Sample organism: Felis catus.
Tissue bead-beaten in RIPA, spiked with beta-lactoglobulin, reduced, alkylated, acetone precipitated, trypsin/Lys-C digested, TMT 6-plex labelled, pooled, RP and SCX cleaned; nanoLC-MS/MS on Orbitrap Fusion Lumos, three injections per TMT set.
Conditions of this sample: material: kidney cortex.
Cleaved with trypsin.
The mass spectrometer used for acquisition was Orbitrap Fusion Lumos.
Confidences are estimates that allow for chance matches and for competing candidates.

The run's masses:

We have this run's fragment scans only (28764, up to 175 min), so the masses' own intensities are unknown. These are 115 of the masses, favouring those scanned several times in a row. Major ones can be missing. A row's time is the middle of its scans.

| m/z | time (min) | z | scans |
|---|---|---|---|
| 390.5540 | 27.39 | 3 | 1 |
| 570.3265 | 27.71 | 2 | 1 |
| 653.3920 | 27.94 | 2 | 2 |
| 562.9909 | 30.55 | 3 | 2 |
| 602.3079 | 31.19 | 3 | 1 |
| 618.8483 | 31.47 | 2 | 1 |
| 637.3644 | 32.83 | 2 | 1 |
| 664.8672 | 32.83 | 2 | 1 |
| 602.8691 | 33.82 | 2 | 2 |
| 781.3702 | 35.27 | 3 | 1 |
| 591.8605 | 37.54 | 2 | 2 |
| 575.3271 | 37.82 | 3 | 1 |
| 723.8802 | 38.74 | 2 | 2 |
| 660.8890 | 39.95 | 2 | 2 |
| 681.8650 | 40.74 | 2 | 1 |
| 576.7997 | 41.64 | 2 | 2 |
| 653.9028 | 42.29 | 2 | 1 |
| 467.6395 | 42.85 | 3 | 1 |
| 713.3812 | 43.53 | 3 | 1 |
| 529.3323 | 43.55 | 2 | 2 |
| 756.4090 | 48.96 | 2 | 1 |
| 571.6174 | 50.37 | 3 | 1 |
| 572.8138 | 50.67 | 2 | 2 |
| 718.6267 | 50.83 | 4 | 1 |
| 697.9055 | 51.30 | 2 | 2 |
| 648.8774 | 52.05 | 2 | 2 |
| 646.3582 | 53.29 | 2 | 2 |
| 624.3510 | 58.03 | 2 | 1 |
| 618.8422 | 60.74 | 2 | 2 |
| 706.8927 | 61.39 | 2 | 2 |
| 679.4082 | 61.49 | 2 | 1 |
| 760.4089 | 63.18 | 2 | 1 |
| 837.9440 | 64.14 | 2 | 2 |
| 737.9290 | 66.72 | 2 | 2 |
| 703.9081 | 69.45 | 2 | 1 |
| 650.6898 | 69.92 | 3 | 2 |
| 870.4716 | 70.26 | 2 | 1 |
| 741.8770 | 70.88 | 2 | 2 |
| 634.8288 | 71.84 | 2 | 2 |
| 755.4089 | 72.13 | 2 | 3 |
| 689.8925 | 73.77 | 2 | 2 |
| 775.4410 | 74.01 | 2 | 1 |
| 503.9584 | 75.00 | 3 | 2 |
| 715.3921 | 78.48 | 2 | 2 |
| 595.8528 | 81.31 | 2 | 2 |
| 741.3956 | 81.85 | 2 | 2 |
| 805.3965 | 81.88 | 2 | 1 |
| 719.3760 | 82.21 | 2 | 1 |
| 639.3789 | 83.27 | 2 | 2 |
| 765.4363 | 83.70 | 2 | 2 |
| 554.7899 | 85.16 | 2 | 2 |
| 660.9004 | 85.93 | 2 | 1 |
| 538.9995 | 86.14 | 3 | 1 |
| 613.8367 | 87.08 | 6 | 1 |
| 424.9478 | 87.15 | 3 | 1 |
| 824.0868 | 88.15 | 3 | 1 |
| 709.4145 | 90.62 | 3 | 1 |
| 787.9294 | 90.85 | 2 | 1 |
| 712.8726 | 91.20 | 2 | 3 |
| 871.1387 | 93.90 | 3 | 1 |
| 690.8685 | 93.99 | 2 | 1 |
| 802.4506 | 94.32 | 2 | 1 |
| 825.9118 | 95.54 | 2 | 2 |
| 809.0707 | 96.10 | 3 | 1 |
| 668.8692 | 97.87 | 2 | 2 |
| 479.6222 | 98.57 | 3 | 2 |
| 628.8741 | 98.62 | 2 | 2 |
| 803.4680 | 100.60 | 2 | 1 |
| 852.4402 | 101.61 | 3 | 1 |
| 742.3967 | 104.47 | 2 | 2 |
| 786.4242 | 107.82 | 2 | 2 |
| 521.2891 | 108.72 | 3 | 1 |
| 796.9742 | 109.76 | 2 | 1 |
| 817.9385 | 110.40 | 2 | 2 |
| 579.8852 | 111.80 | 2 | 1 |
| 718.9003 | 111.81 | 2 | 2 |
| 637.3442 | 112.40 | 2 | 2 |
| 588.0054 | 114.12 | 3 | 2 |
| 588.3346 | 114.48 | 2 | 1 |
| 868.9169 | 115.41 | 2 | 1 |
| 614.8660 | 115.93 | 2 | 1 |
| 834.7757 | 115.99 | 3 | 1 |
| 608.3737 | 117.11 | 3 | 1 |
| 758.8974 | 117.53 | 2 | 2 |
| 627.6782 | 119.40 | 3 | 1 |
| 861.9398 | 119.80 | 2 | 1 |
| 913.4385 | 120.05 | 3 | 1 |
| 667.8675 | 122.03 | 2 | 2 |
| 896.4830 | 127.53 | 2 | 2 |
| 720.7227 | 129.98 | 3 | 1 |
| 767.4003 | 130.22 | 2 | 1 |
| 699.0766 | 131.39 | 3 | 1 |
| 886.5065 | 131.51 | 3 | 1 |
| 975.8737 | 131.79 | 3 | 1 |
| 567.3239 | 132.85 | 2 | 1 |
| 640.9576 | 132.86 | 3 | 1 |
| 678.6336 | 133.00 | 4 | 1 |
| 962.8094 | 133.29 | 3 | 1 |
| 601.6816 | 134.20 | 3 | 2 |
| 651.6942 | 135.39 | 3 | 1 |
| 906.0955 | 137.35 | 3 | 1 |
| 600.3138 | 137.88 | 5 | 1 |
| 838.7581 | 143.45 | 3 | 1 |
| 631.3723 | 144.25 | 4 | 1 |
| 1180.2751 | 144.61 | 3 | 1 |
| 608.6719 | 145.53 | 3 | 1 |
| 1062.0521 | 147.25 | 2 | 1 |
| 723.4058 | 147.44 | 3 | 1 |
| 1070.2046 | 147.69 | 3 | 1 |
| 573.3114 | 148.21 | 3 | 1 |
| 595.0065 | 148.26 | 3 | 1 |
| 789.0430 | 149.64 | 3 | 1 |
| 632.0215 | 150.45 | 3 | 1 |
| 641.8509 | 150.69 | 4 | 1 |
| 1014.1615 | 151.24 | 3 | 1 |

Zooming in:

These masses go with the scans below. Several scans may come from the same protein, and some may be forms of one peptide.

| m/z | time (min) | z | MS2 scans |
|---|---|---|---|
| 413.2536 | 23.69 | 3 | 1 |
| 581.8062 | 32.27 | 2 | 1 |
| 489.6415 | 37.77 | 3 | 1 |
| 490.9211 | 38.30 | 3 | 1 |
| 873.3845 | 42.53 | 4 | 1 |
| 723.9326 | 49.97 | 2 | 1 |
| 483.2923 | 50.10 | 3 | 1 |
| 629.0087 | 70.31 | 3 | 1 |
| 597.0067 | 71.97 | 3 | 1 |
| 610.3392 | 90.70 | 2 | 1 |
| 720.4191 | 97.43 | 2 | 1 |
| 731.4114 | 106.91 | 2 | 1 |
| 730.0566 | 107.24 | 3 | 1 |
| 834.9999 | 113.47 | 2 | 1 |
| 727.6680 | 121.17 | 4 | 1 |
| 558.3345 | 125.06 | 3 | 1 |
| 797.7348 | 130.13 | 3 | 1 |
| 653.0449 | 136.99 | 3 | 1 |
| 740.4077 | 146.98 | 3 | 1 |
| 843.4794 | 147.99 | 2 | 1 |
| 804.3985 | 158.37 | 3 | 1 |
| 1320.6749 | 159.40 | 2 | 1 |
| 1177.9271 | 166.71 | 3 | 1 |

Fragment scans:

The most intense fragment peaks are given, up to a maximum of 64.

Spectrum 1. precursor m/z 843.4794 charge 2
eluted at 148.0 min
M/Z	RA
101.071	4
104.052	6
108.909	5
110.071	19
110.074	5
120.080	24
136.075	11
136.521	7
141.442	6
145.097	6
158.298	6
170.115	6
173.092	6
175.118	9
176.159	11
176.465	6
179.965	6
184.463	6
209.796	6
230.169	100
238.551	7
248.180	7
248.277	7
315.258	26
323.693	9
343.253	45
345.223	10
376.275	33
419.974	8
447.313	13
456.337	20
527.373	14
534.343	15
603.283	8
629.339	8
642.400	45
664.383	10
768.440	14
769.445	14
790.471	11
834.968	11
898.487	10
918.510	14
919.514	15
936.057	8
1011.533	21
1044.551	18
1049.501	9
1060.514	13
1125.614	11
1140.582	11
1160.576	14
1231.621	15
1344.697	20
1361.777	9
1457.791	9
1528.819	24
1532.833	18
Best candidate: [TMT6plex]-LLADFESFSAK[TMT6plex], probability 99%
What each peak is: 376.275: y1, 447.313: y2, 534.343: y3, 768.440: y5, 1044.551: y7, 343.253: b1, 456.337: b2, 527.373: b3, 642.400: b4, 918.510: b6, 664.383: y4-NH3, 315.258: a1, 834.968: precursor-NH3²⁺, 120.080: imm. F, 230.169: cleaved tag, 919.514: b6 iso1

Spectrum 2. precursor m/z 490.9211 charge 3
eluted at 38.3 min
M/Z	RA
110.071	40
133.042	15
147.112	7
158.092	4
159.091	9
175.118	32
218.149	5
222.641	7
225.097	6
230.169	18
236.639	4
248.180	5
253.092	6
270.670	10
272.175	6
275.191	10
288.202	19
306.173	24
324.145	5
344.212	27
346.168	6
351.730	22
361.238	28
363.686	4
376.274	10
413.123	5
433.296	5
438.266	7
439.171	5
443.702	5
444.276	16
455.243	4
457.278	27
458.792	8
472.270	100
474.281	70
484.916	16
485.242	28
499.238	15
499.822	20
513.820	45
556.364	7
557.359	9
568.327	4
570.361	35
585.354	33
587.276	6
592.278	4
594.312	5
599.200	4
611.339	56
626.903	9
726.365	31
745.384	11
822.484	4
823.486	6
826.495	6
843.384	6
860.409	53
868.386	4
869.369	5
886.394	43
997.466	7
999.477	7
Best candidate: [TMT6plex]-NQLC[Carbamidomethyl]DHWIR, probability 99%
What each peak is: 175.118: y1, 288.202: y2, 474.281: y3, 611.339: y4, 306.173: y4²⁺, 726.365: y5, 363.686: y5²⁺, 886.394: y6, 443.702: y6²⁺, 999.477: y7, 344.212: b1, 472.270: b2, 585.354: b3, 745.384: b4, 860.409: b5, 997.466: b6, 499.238: b6²⁺, 592.278: b7²⁺, 158.092: y1-NH3, 594.312: y4-NH3, 868.386: y6-H2O, 869.369: y6-NH3, 455.243: b2-NH3, 568.327: b3-NH3, 843.384: b5-NH3, 444.276: a2, 557.359: a3, 484.916: precursor-H2O³⁺, 485.242: precursor-NH3³⁺, 225.097: int. DH-CO, 253.092: int. DH, 324.145: int. HW, 413.123: int. C[Carbamidomethyl]DH, 439.171: int. DHW, 599.200: int. C[Carbamidomethyl]DHW, 110.071: imm. H, 133.042: imm. C(cam), 159.091: imm. W, 230.169: cleaved tag

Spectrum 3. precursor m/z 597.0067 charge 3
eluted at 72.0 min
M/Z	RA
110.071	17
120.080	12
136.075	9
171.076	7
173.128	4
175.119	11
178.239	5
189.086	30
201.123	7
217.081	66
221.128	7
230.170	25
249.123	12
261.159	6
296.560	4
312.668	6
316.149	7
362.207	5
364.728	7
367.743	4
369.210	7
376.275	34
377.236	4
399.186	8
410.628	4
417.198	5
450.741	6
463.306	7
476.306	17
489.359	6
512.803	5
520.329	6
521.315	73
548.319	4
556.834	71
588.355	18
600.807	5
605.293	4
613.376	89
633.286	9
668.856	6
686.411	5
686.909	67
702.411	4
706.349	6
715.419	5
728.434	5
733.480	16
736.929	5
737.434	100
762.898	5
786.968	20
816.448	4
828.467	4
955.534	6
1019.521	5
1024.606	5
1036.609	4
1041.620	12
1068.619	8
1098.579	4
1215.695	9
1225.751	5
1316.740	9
Best candidate: SEVTFLAPVTRPDK[TMT6plex], probability 99%
What each peak is: 376.275: y1, 588.355: y3, 1041.620: y7, 521.315: y7²⁺, 556.834: y8²⁺, 1225.751: y9, 613.376: y9²⁺, 686.909: y10²⁺, 737.434: y11²⁺, 786.968: y12²⁺, 217.081: b2, 316.149: b3, 417.198: b4, 1024.606: y7-NH3, 512.803: y7-NH3²⁺, 548.319: y8-NH3²⁺, 728.434: y11-H2O²⁺, 399.186: b4-H2O, 189.086: a2, 173.128: int. VT-CO, 201.123: int. VT, 221.128: int. TF-CO, 249.123: int. TF, 261.159: int. FL, 362.207: int. TFL, 369.210: int. APVT, 120.080: imm. F, 230.170: cleaved tag

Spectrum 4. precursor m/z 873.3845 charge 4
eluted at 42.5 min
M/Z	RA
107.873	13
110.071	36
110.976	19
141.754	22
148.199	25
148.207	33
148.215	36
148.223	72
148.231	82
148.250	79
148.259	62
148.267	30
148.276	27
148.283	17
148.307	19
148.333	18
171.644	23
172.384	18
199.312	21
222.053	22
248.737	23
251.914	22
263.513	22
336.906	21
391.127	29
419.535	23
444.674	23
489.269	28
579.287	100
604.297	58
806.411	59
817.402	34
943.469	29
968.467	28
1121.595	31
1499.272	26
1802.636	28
Best candidate: [TMT6plex]-C[Carbamidomethyl]VDVNEC[Carbamidomethyl]ETGVHQC[Carbamidomethyl]GEGQVC[Carbamidomethyl]HNLPGSYR, probability 60%; something unlisted, probability 40%
What each peak is: 579.287: y5, 806.411: y7, 943.469: y8, 489.269: b2, 604.297: b3, 817.402: b5, 391.127: int. C[Carbamidomethyl]ET, 110.071: imm. H

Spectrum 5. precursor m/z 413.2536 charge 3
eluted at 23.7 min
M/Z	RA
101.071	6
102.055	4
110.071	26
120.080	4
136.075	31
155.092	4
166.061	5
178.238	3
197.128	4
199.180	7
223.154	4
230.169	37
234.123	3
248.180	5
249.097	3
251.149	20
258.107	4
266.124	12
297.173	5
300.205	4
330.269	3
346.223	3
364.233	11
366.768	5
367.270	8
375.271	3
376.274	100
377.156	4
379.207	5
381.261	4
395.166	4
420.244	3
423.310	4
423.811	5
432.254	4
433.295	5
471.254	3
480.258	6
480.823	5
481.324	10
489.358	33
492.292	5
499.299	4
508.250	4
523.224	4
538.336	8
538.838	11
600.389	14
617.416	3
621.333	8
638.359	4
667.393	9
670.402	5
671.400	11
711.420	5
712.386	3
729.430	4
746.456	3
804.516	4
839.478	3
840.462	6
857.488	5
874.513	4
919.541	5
Best candidate: LLHQEQLK[TMT6plex], probability 95%
What each peak is: 376.274: y1, 489.358: y2, 617.416: y3, 746.456: y4, 874.513: y5, 364.233: b3, 492.292: b4, 621.333: b5, 600.389: y3-NH3, 729.430: y4-NH3, 857.488: y5-NH3, 346.223: b3-H2O, 199.180: a2, 223.154: int. LH-CO, 251.149: int. LH, 258.107: int. QE, 266.124: int. HQ, 377.156: int. HQE-H2O, 379.207: int. LHQ, 395.166: int. HQE, 508.250: int. LHQE, 523.224: int. HQEQ, 101.071: imm. Q, 102.055: imm. E, 110.071: imm. H, 230.169: cleaved tag

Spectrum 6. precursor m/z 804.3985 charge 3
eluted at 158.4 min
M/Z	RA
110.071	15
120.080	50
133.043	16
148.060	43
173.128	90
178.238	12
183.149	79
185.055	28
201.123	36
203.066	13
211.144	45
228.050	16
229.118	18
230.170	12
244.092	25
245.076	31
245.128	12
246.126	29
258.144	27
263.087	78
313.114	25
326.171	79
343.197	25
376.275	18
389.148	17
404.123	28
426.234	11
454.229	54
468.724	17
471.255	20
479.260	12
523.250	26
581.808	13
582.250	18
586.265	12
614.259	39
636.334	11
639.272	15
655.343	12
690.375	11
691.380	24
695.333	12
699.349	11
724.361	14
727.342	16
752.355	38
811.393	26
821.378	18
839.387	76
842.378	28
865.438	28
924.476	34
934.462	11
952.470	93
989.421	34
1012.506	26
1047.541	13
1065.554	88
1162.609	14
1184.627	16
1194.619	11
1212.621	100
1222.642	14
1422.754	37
Best candidate: SLGLTDDHIIFPIPIDQC[Carbamidomethyl]IDE, probability 99%
What each peak is: 148.060: y1, 263.087: y2, 989.421: y8, 201.123: b2, 258.144: b3, 839.387: b8, 952.470: b9, 1065.554: b10, 1212.621: b11, 655.343: b12²⁺, 1422.754: b13, 245.076: y2-H2O, 821.378: b8-H2O, 934.462: b9-H2O, 1047.541: b10-H2O, 1194.619: b11-H2O, 173.128: a2, 811.393: a8, 924.476: a9, 1184.627: a11, 183.149: int. PI-CO, 211.144: int. PI, 229.118: int. ID, 244.092: int. DQ, 245.128: int. FP, 326.171: int. PID, 389.148: int. C[Carbamidomethyl]ID, 404.123: int. DQC[Carbamidomethyl], 454.229: int. PIDQ, 479.260: int. DHII, 614.259: int. PIDQC[Carbamidomethyl], 727.342: int. PIDQC[Carbamidomethyl]I, 110.071: imm. H, 120.080: imm. F, 133.043: imm. C(cam)

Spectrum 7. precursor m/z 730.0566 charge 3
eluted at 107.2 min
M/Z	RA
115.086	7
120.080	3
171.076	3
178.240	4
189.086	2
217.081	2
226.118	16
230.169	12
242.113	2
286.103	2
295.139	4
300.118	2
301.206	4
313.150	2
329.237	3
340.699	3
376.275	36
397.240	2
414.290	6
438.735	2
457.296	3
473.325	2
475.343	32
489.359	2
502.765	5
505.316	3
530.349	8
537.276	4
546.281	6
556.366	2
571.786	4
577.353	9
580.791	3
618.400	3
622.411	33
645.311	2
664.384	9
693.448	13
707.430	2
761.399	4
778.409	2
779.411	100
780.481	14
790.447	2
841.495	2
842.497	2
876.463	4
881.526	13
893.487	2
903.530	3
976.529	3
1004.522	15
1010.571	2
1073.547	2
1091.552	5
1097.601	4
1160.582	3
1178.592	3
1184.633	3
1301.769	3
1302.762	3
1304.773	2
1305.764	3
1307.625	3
Best candidate: [TMT6plex]-ALYSDPQSSETSAFVK[TMT6plex], probability 99%
What each peak is: 376.275: y1, 475.343: y2, 622.411: y3, 693.448: y4, 780.481: y5, 881.526: y6, 1010.571: y7, 1097.601: y8, 1184.633: y9, 301.206: b1, 414.290: b2, 577.353: b3, 664.384: b4, 779.411: b5, 876.463: b6, 1004.522: b7, 1091.552: b8, 1178.592: b9, 1307.625: b10, 761.399: b5-H2O, 1073.547: b8-H2O, 1160.582: b9-H2O, 976.529: a7, 171.076: int. TS-H2O, 189.086: int. TS, 217.081: int. SE, 226.118: int. PQ, 295.139: int. PQS-H2O, 300.118: int. SDP, 313.150: int. PQS, 120.080: imm. F, 230.169: cleaved tag

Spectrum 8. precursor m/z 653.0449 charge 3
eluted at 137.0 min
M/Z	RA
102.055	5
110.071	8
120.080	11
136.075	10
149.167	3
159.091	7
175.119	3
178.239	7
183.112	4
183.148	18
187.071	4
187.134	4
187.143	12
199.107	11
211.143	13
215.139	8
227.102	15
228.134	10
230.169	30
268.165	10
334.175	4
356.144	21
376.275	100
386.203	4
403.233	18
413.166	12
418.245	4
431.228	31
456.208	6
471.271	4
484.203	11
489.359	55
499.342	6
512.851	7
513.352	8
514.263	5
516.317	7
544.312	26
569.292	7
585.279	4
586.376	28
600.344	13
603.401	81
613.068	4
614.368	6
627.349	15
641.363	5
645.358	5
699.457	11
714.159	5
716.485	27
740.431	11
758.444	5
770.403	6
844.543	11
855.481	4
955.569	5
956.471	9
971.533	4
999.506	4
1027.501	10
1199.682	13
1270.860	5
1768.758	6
Best candidate: LTPIGYIPEEGALNLK[TMT6plex], probability 99%
What each peak is: 376.275: y1, 489.359: y2, 603.401: y3, 716.485: y4, 844.543: y6, 1199.682: y9, 600.344: y9²⁺, 215.139: b2, 645.358: b6, 758.444: b7, 586.376: y3-NH3, 699.457: y4-NH3, 955.569: y7-H2O, 627.349: b6-H2O, 740.431: b7-H2O, 187.143: a2, 183.148: int. PI-CO, 187.071: int. EG, 199.107: int. TP, 211.143: int. PI, 227.102: int. PE, 228.134: int. LN, 268.165: int. PIG, 334.175: int. IGY, 356.144: int. PEE, 413.166: int. PEEG, 431.228: int. PIGY, 484.203: int. PEEGA, 544.312: int. PIGYI, 641.363: int. PIGYIP, 102.055: imm. E, 136.075: imm. Y, 230.169: cleaved tag

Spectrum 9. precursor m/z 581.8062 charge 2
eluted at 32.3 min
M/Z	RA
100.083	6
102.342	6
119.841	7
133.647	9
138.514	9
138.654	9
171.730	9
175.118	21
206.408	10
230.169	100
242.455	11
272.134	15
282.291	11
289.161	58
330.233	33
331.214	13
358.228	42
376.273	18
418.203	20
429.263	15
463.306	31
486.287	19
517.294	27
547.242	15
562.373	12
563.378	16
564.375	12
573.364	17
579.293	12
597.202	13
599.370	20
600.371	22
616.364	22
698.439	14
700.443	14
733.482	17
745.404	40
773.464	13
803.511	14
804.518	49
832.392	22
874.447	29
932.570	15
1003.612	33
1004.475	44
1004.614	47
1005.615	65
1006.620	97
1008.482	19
Best candidate: [TMT6plex]-TWVEENR, probability 99%
What each peak is: 175.118: y1, 289.161: y2, 418.203: y3, 547.242: y4, 832.392: y6, 331.214: b1, 517.294: b2, 616.364: b3, 745.404: b4, 874.447: b5, 272.134: y2-NH3, 230.169: cleaved tag
Probable co-eluting peptide: [TMT6plex]-QAGLVSK[TMT6plex] (2+, m/z 580.87): 376.273: y1, 429.263: b2, 463.306: y2, 486.287: b3, 562.373: y3, 599.370: b4, 698.439: b5, 803.511: y6

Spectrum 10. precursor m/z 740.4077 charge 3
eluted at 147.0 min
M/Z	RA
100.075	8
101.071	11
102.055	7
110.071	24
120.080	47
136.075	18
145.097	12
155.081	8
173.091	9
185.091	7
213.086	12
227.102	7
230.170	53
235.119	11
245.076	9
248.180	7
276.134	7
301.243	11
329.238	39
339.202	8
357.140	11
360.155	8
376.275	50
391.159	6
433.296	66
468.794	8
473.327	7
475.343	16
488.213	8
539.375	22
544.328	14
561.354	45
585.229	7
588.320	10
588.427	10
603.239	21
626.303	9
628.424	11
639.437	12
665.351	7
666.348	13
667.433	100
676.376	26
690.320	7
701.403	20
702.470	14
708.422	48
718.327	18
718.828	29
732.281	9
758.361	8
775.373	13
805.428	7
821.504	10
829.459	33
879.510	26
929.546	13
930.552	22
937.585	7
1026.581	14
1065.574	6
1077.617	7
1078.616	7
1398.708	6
Best candidate: [TMT6plex]-VPLQPDFQDELFQGK[TMT6plex], probability 99%
What each peak is: 376.275: y1, 433.296: y2, 561.354: y3, 708.422: y4, 821.504: y5, 1065.574: y7, 329.238: b1, 539.375: b3, 667.433: b4, 879.510: b6, 1026.581: b7, 1398.708: b10, 544.328: y3-NH3, 588.320: y8-H2O²⁺, 301.243: a1, 639.437: a4, 185.091: int. PD-CO, 213.086: int. PD, 245.076: int. DE, 276.134: int. FQ, 339.202: int. PLQ, 360.155: int. PDF, 391.159: int. DFQ, 488.213: int. QPDF, 603.239: int. PDFQD, 732.281: int. PDFQDE, 101.071: imm. Q, 102.055: imm. E, 120.080: imm. F, 230.170: cleaved tag

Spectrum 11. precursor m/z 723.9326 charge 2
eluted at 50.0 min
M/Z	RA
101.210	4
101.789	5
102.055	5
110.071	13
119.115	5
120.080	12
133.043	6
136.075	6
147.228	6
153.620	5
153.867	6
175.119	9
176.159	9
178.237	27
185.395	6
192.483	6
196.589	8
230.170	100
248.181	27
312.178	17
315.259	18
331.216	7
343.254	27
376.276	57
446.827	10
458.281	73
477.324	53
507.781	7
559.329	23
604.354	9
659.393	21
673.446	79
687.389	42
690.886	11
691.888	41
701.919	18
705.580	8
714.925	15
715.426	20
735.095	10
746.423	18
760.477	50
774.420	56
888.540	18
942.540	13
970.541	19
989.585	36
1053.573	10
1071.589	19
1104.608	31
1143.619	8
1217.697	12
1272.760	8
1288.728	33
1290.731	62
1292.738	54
Best candidate: [TMT6plex]-LDTQSPVTK[TMT6plex], probability 99%
What each peak is: 376.276: y1, 477.324: y2, 673.446: y4, 760.477: y5, 888.540: y6, 989.585: y7, 1104.608: y8, 343.254: b1, 458.281: b2, 559.329: b3, 687.389: b4, 774.420: b5, 970.541: b7, 1071.589: b8, 1053.573: b8-H2O, 315.259: a1, 659.393: a4, 746.423: a5, 714.925: precursor-H2O²⁺, 715.426: precursor-NH3²⁺, 230.170: cleaved tag

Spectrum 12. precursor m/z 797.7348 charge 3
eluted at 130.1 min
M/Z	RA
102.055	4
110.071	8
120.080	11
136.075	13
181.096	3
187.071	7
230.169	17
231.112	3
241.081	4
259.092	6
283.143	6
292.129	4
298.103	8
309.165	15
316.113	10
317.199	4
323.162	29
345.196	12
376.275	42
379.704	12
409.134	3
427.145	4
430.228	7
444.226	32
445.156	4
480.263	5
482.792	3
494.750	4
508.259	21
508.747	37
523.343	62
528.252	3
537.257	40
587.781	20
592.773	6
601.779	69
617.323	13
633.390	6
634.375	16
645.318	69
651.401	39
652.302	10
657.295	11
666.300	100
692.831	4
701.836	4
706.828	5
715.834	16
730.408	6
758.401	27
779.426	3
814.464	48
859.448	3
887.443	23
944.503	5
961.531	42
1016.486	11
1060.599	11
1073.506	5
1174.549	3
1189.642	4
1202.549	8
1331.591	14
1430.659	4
Best candidate: [TMT6plex]-DYHIEEGEEVFYQFK[TMT6plex], probability 99%
What each peak is: 376.275: y1, 523.343: y2, 651.401: y3, 814.464: y4, 961.531: y5, 1060.599: y6, 1189.642: y7, 345.196: b1, 508.259: b2, 645.318: b3, 323.162: b3²⁺, 758.401: b4, 379.704: b4²⁺, 887.443: b5, 444.226: b5²⁺, 1016.486: b6, 508.747: b6²⁺, 1073.506: b7, 537.257: b7²⁺, 1202.549: b8, 601.779: b8²⁺, 1331.591: b9, 666.300: b9²⁺, 1430.659: b10, 715.834: b10²⁺, 633.390: y3-H2O, 634.375: y3-NH3, 944.503: y5-NH3, 528.252: b7-H2O²⁺, 592.773: b8-H2O²⁺, 657.295: b9-H2O²⁺, 706.828: b10-H2O²⁺, 317.199: a1, 480.263: a2, 617.323: a3, 730.408: a4, 859.448: a5, 1174.549: a8, 187.071: int. EG, 241.081: int. EE-H2O, 259.092: int. EE, 292.129: int. YQ, 298.103: int. EEG-H2O, 316.113: int. EEG, 445.156: int. EEGE, 102.055: imm. E, 110.071: imm. H, 120.080: imm. F, 136.075: imm. Y, 230.169: cleaved tag

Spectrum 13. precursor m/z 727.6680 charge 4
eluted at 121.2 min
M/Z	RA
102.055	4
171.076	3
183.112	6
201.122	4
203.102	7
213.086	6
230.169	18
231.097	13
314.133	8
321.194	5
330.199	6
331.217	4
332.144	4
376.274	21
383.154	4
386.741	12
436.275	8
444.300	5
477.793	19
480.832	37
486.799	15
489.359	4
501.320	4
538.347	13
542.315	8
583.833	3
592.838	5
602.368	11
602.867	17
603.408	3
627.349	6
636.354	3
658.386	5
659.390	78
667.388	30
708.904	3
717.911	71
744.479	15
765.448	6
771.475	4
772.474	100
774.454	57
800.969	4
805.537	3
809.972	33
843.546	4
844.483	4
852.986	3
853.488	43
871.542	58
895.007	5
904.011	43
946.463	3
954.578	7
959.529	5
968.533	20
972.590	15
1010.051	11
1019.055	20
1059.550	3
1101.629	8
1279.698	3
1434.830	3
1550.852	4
Best candidate: [TMT6plex]-TARSTK[TMT6plex]TGTAYTFFTPNNIK[TMT6plex] selected as M+1, probability 45%; something unlisted, probability 55%
What each peak is: 376.274: y1, 489.359: y2, 603.408: y3, 331.217: b1, 602.867: b7²⁺, 1279.698: y19-H2O²⁺, 708.904: b10-NH3²⁺, 230.169: cleaved tag

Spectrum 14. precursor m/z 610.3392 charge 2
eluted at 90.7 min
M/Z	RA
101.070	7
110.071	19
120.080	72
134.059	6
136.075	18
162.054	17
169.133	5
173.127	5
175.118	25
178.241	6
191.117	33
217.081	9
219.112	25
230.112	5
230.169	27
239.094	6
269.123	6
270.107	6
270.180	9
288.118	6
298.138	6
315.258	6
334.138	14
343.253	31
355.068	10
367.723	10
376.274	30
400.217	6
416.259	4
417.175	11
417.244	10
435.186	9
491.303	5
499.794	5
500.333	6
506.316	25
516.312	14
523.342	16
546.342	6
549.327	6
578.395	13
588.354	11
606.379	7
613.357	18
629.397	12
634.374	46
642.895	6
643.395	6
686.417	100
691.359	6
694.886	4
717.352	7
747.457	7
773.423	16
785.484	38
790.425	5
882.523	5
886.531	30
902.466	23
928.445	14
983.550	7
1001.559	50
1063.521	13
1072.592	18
Best candidate: FADTVGLVIER, probability 99%
What each peak is: 175.118: y1, 417.244: y3, 516.312: y4, 629.397: y5, 686.417: y6, 785.484: y7, 886.531: y8, 1001.559: y9, 1072.592: y10, 219.112: b2, 334.138: b3, 435.186: b4, 400.217: y3-NH3, 983.550: y9-H2O, 417.175: b4-H2O, 191.117: a2, 217.081: int. DT, 270.107: int. ADT-H2O, 270.180: int. VGL, 288.118: int. ADT, 120.080: imm. F

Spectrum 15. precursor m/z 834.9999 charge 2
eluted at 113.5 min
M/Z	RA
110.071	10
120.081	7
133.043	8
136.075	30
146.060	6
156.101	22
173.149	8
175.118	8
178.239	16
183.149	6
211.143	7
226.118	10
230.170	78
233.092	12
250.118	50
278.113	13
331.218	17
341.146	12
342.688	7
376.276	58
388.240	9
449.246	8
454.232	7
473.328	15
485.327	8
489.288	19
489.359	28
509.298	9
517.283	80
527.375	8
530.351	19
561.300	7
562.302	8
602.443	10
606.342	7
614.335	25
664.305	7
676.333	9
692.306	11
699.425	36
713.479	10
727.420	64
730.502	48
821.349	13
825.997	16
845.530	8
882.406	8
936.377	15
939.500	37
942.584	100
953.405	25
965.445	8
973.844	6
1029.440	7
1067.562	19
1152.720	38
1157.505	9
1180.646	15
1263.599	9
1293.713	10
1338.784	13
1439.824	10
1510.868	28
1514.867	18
Best candidate: [TMT6plex]-TGEPIPDQLLK[TMT6plex], probability 99%
What each peak is: 376.276: y1, 489.359: y2, 602.443: y3, 730.502: y4, 845.530: y5, 942.584: y6, 1152.720: y8, 1338.784: y10, 331.218: b1, 388.240: b2, 517.283: b3, 614.335: b4, 727.420: b5, 939.500: b7, 1067.562: b8, 1180.646: b9, 713.479: y4-NH3, 489.288: a3, 699.425: a5, 825.997: precursor-H2O²⁺, 183.149: int. PI-CO, 211.143: int. PI, 341.146: int. PDQ, 454.232: int. IPDQ, 230.170: cleaved tag

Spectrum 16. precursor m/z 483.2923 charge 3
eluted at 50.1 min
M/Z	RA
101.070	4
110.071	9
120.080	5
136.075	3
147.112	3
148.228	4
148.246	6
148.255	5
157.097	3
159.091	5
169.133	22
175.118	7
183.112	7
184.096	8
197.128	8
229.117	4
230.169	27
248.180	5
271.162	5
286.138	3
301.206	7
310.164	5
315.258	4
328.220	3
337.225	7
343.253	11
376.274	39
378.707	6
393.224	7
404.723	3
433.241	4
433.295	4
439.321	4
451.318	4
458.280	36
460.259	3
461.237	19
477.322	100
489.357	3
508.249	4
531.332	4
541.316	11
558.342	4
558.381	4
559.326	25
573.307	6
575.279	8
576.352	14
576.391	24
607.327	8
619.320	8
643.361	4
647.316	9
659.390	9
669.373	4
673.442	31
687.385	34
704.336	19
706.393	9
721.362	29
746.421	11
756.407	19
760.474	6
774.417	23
Best candidate: [TMT6plex]-LDTQSPVTK[TMT6plex] selected as M+1, probability 99%
What each peak is: 376.274: y1, 477.322: y2, 576.391: y3, 673.442: y4, 337.225: y4²⁺, 760.474: y5, 343.253: b1, 458.280: b2, 559.326: b3, 687.385: b4, 774.417: b5, 558.381: y3-H2O, 328.220: y4-H2O²⁺, 541.316: b3-H2O, 669.373: b4-H2O, 756.407: b5-H2O, 315.258: a1, 531.332: a3, 659.390: a4, 746.421: a5, 169.133: int. PV-CO, 197.128: int. PV, 101.070: imm. Q, 230.169: cleaved tag

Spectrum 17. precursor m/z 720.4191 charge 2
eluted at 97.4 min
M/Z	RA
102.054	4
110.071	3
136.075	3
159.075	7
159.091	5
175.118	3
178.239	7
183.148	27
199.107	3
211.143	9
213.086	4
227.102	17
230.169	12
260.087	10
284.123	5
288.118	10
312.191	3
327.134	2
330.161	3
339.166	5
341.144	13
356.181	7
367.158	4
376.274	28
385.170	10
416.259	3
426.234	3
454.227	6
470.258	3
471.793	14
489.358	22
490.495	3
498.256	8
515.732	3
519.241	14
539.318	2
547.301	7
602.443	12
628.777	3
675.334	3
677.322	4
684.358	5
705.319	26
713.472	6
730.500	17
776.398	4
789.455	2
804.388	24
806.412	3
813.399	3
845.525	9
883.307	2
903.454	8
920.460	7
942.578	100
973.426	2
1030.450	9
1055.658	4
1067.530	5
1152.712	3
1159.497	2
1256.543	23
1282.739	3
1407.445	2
Relative to scan 15, this peptide measures about 229.16 Da lighter. Recurring here: scan 15's y1, y2, y3, y4, y5, y6 and y8. Shifted by that mass: scan 15's b2 to 159.075, b3 to 288.118, b4 to 385.170, b5 to 498.256.
Best candidate: TGEPIPDQLLK[TMT6plex], probability 99%
What each peak is: 376.274: y1, 489.358: y2, 602.443: y3, 730.500: y4, 845.525: y5, 942.578: y6, 471.793: y6²⁺, 1055.658: y7, 1152.712: y8, 159.075: b2, 288.118: b3, 385.170: b4, 498.256: b5, 713.472: y4-NH3, 367.158: b4-H2O, 470.258: a5, 183.148: int. PI-CO, 199.107: int. EP-CO, 211.143: int. PI, 213.086: int. PD, 227.102: int. EP, 284.123: int. GEP, 341.144: int. PDQ, 454.227: int. IPDQ, 102.054: imm. E, 230.169: cleaved tag

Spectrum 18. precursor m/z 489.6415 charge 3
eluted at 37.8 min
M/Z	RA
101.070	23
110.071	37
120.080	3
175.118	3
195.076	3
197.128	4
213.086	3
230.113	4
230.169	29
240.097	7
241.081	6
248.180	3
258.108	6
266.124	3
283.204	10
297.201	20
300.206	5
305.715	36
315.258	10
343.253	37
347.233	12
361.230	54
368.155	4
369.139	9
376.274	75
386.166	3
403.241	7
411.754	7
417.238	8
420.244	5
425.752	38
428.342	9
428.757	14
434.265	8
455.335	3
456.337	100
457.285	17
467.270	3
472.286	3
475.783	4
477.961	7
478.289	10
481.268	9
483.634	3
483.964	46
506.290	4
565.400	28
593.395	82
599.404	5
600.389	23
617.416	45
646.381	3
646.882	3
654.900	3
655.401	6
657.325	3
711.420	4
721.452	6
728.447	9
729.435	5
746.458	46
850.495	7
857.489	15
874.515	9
Against scan 5, this peptide measures about 229.16 Da heavier. The peaks in common include that scan's y1, y3, y4 and y5. Moved by the same mass: scan 5's b3 to 593.395, b4 to 721.452, b5 to 850.495.
Best candidate: [TMT6plex]-LLHQEQLK[TMT6plex], probability 99%
What each peak is: 376.274: y1, 617.416: y3, 746.458: y4, 874.515: y5, 506.290: y6²⁺, 343.253: b1, 456.337: b2, 593.395: b3, 297.201: b3²⁺, 721.452: b4, 361.230: b4²⁺, 850.495: b5, 425.752: b5²⁺, 599.404: y3-H2O, 600.389: y3-NH3, 728.447: y4-H2O, 729.435: y4-NH3, 857.489: y5-NH3, 428.757: y5-H2O²⁺, 417.238: b5-NH3²⁺, 481.268: b6-NH3²⁺, 315.258: a1, 428.342: a2, 565.400: a3, 483.634: precursor-H2O³⁺, 483.964: precursor-NH3³⁺, 230.113: int. QE-CO, 240.097: int. QE-H2O, 258.108: int. QE, 266.124: int. HQ, 368.155: int. QEQ-H2O, 386.166: int. QEQ, 101.070: imm. Q, 110.071: imm. H, 230.169: cleaved tag

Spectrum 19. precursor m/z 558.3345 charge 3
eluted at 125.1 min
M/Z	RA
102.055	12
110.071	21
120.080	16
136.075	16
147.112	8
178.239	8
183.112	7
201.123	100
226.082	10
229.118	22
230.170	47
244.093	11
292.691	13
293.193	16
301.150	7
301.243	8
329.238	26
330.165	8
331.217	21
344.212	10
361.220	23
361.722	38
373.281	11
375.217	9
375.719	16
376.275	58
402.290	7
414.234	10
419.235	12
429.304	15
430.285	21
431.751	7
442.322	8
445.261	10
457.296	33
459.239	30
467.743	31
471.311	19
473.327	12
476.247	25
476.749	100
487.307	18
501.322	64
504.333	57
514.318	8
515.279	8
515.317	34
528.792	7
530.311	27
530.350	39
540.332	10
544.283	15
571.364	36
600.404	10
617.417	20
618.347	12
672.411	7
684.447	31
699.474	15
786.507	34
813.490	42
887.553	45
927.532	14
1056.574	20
Best candidate: [TMT6plex]-VLELENELQK[TMT6plex], probability 99%
What each peak is: 376.275: y1, 504.333: y2, 617.417: y3, 329.238: b1, 442.322: b2, 571.364: b3, 684.447: b4, 813.490: b5, 927.532: b6, 1056.574: b7, 487.307: y2-NH3, 301.243: a1, 102.055: imm. E, 230.170: cleaved tag

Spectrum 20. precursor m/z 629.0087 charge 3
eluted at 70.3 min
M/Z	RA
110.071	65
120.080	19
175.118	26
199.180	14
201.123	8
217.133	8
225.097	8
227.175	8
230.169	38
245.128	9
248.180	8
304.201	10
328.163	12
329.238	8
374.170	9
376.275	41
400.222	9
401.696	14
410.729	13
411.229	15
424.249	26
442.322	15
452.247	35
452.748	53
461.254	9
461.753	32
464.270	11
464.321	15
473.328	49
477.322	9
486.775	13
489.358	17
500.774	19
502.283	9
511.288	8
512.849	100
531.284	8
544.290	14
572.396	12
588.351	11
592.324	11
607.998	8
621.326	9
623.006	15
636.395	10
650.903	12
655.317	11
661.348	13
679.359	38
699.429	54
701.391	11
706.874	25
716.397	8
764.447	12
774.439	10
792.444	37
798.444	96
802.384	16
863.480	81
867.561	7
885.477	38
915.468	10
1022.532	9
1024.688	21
Best candidate: [TMT6plex]-SFQSLAHSPGLVAADR, probability 99%
What each peak is: 175.118: y1, 531.284: y5, 701.391: y7, 798.444: y8, 885.477: y9, 1022.532: y10, 464.270: b2, 592.324: b3, 679.359: b4, 792.444: b5, 863.480: b6, 500.774: b7²⁺, 544.290: b8²⁺, 621.326: b10²⁺, 661.348: b4-H2O, 774.439: b5-H2O, 764.447: a5, 623.006: precursor-H2O³⁺, 110.071: imm. H, 120.080: imm. F, 230.169: cleaved tag

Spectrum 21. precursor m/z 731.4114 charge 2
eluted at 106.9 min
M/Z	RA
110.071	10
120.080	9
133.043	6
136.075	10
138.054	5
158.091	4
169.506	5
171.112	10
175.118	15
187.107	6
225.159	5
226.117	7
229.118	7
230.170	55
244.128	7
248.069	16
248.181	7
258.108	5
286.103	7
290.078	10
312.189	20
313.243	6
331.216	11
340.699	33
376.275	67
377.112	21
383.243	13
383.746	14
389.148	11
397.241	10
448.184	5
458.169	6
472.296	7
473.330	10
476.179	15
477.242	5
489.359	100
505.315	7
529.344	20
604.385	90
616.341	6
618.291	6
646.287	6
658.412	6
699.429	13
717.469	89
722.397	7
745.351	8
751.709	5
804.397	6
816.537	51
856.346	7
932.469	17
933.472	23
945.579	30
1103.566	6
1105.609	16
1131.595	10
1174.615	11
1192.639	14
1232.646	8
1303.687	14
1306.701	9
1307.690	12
Best candidate: LGVSC[Carbamidomethyl]EVIDLK[TMT6plex], probability 99%
What each peak is: 376.275: y1, 489.359: y2, 604.385: y3, 717.469: y4, 816.537: y5, 945.579: y6, 1105.609: y7, 1192.639: y8, 171.112: b2, 646.287: b6, 745.351: b7, 618.291: a6, 187.107: int. VS, 226.117: int. GVS-H2O, 229.118: int. EV, 244.128: int. GVS, 248.069: int. SC[Carbamidomethyl], 290.078: int. C[Carbamidomethyl]E, 377.112: int. SC[Carbamidomethyl]E, 389.148: int. C[Carbamidomethyl]EV, 476.179: int. VSC[Carbamidomethyl]E, 133.043: imm. C(cam), 230.170: cleaved tag

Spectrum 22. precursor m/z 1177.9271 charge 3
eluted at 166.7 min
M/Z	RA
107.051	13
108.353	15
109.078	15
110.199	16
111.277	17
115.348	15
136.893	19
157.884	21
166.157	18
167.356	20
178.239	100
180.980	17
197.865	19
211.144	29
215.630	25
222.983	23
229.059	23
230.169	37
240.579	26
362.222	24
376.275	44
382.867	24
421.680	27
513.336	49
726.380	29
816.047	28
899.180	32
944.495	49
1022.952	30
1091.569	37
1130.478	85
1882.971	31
Best candidate: [TMT6plex]-WFYC[Carbamidomethyl]EDLGTQLAPIIQEFFSSEQHK[TMT6plex], probability 90%
What each peak is: 376.275: y1, 513.336: y2, 944.495: y6, 1091.569: y7, 726.380: b3, 1130.478: b6, 230.169: cleaved tag

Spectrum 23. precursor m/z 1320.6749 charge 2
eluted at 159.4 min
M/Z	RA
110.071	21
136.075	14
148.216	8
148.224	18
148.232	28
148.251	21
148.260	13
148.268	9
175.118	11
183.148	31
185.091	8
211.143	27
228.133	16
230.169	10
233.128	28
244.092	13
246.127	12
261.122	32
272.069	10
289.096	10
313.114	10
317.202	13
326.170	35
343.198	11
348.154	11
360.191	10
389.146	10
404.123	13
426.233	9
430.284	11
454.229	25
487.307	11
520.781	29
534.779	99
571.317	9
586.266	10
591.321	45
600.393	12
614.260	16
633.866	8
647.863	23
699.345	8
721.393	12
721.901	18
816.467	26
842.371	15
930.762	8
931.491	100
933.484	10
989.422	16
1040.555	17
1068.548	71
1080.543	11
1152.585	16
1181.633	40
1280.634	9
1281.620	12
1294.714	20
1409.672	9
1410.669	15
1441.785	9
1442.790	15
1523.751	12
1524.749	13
Relative to scan 6, this peptide measures about 229.16 Da heavier. Recurring here: scan 6's y8. Moved by the same mass: scan 6's b2 to 430.284, b3 to 487.307, b8 to 1068.548, b9 to 1181.633, b10 to 1294.714.
Best candidate: [TMT6plex]-SLGLTDDHIIFPIPIDQC[Carbamidomethyl]IDE, probability 99%
What each peak is: 989.422: y8, 317.202: b1, 430.284: b2, 487.307: b3, 600.393: b4, 816.467: b6, 931.491: b7, 1068.548: b8, 1181.633: b9, 1294.714: b10, 647.863: b10²⁺, 1441.785: b11, 721.393: b11²⁺, 1040.555: a8, 326.170: int. PID, 389.146: int. C[Carbamidomethyl]ID, 404.123: int. DQC[Carbamidomethyl], 454.229: int. PIDQ, 614.260: int. PIDQC[Carbamidomethyl], 110.071: imm. H, 230.169: cleaved tag, 721.901: b11²⁺ iso1

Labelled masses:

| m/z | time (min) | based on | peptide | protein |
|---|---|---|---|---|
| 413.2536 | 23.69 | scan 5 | LLHQEQLK[TMT6plex] | HAAO |
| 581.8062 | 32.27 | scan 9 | [TMT6plex]-TWVEENR | HAAO |
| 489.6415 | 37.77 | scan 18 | [TMT6plex]-LLHQEQLK[TMT6plex] | HAAO |
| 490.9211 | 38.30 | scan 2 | [TMT6plex]-NQLC[Carbamidomethyl]DHWIR | Lipocalin/cytosolic fatty-acid binding domain-containing protein (A0ABI7YJ76) |
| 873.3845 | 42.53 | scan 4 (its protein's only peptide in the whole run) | [TMT6plex]-C[Carbamidomethyl]VDVNEC[Carbamidomethyl]ETGVHQC[Carbamidomethyl]GEGQVC[Carbamidomethyl]HNLPGSYR (uncertain) | FBLN2, if the peptide is right (rests on one peptide) |
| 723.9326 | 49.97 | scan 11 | [TMT6plex]-LDTQSPVTK[TMT6plex] | PYROXD2 |
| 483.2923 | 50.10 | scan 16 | [TMT6plex]-LDTQSPVTK[TMT6plex] selected as M+1 | PYROXD2 |
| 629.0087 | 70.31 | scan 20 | [TMT6plex]-SFQSLAHSPGLVAADR | PDZ and LIM domain protein 2 (A0ABI8A1V2) |
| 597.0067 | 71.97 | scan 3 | SEVTFLAPVTRPDK[TMT6plex] | FAHD2A |
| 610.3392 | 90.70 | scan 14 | FADTVGLVIER | HAAO |
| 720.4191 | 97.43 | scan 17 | TGEPIPDQLLK[TMT6plex] | HAAO |
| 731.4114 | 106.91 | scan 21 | LGVSC[Carbamidomethyl]EVIDLK[TMT6plex] | BCKDHB |
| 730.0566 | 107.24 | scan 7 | [TMT6plex]-ALYSDPQSSETSAFVK[TMT6plex] | SCPEP1 |
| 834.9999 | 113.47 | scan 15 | [TMT6plex]-TGEPIPDQLLK[TMT6plex] | HAAO |
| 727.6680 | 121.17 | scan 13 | [TMT6plex]-TARSTK[TMT6plex]TGTAYTFFTPNNIK[TMT6plex] selected as M+1 (only a guess) | DDX5, if the peptide is right |
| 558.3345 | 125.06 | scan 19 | [TMT6plex]-VLELENELQK[TMT6plex] | HIP1 |
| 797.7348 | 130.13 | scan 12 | [TMT6plex]-DYHIEEGEEVFYQFK[TMT6plex] | HAAO |
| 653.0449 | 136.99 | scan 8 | LTPIGYIPEEGALNLK[TMT6plex] | PCK1 |
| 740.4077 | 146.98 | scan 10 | [TMT6plex]-VPLQPDFQDELFQGK[TMT6plex] | Lipocalin/cytosolic fatty-acid binding domain-containing protein (A0ABI7YJ76) |
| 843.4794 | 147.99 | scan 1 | [TMT6plex]-LLADFESFSAK[TMT6plex] | DECR2 |
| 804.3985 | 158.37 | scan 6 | SLGLTDDHIIFPIPIDQC[Carbamidomethyl]IDE | Lipocalin/cytosolic fatty-acid binding domain-containing protein (A0ABI7YJ76) |
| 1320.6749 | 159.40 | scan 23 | [TMT6plex]-SLGLTDDHIIFPIPIDQC[Carbamidomethyl]IDE | Lipocalin/cytosolic fatty-acid binding domain-containing protein (A0ABI7YJ76) |
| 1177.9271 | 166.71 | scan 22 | [TMT6plex]-WFYC[Carbamidomethyl]EDLGTQLAPIIQEFFSSEQHK[TMT6plex] | HAAO |

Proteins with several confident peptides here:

- Scans 2, 6, 10 and 23: 3 peptides of Lipocalin/cytosolic fatty-acid binding domain-containing protein (A0ABI7YJ76). These scans cover residues 144-158, 201-209 and 286-306 of its 306 residues.
- Scans 5, 9, 12, 14, 15, 17, 18 and 22: 6 peptides of 3-hydroxyanthranilate 3,4-dioxygenase (HAAO, A0ABI7XLV2). These scans cover residues 9-15, 26-33, 45-59, 96-106 and 131-166 of its 261 residues.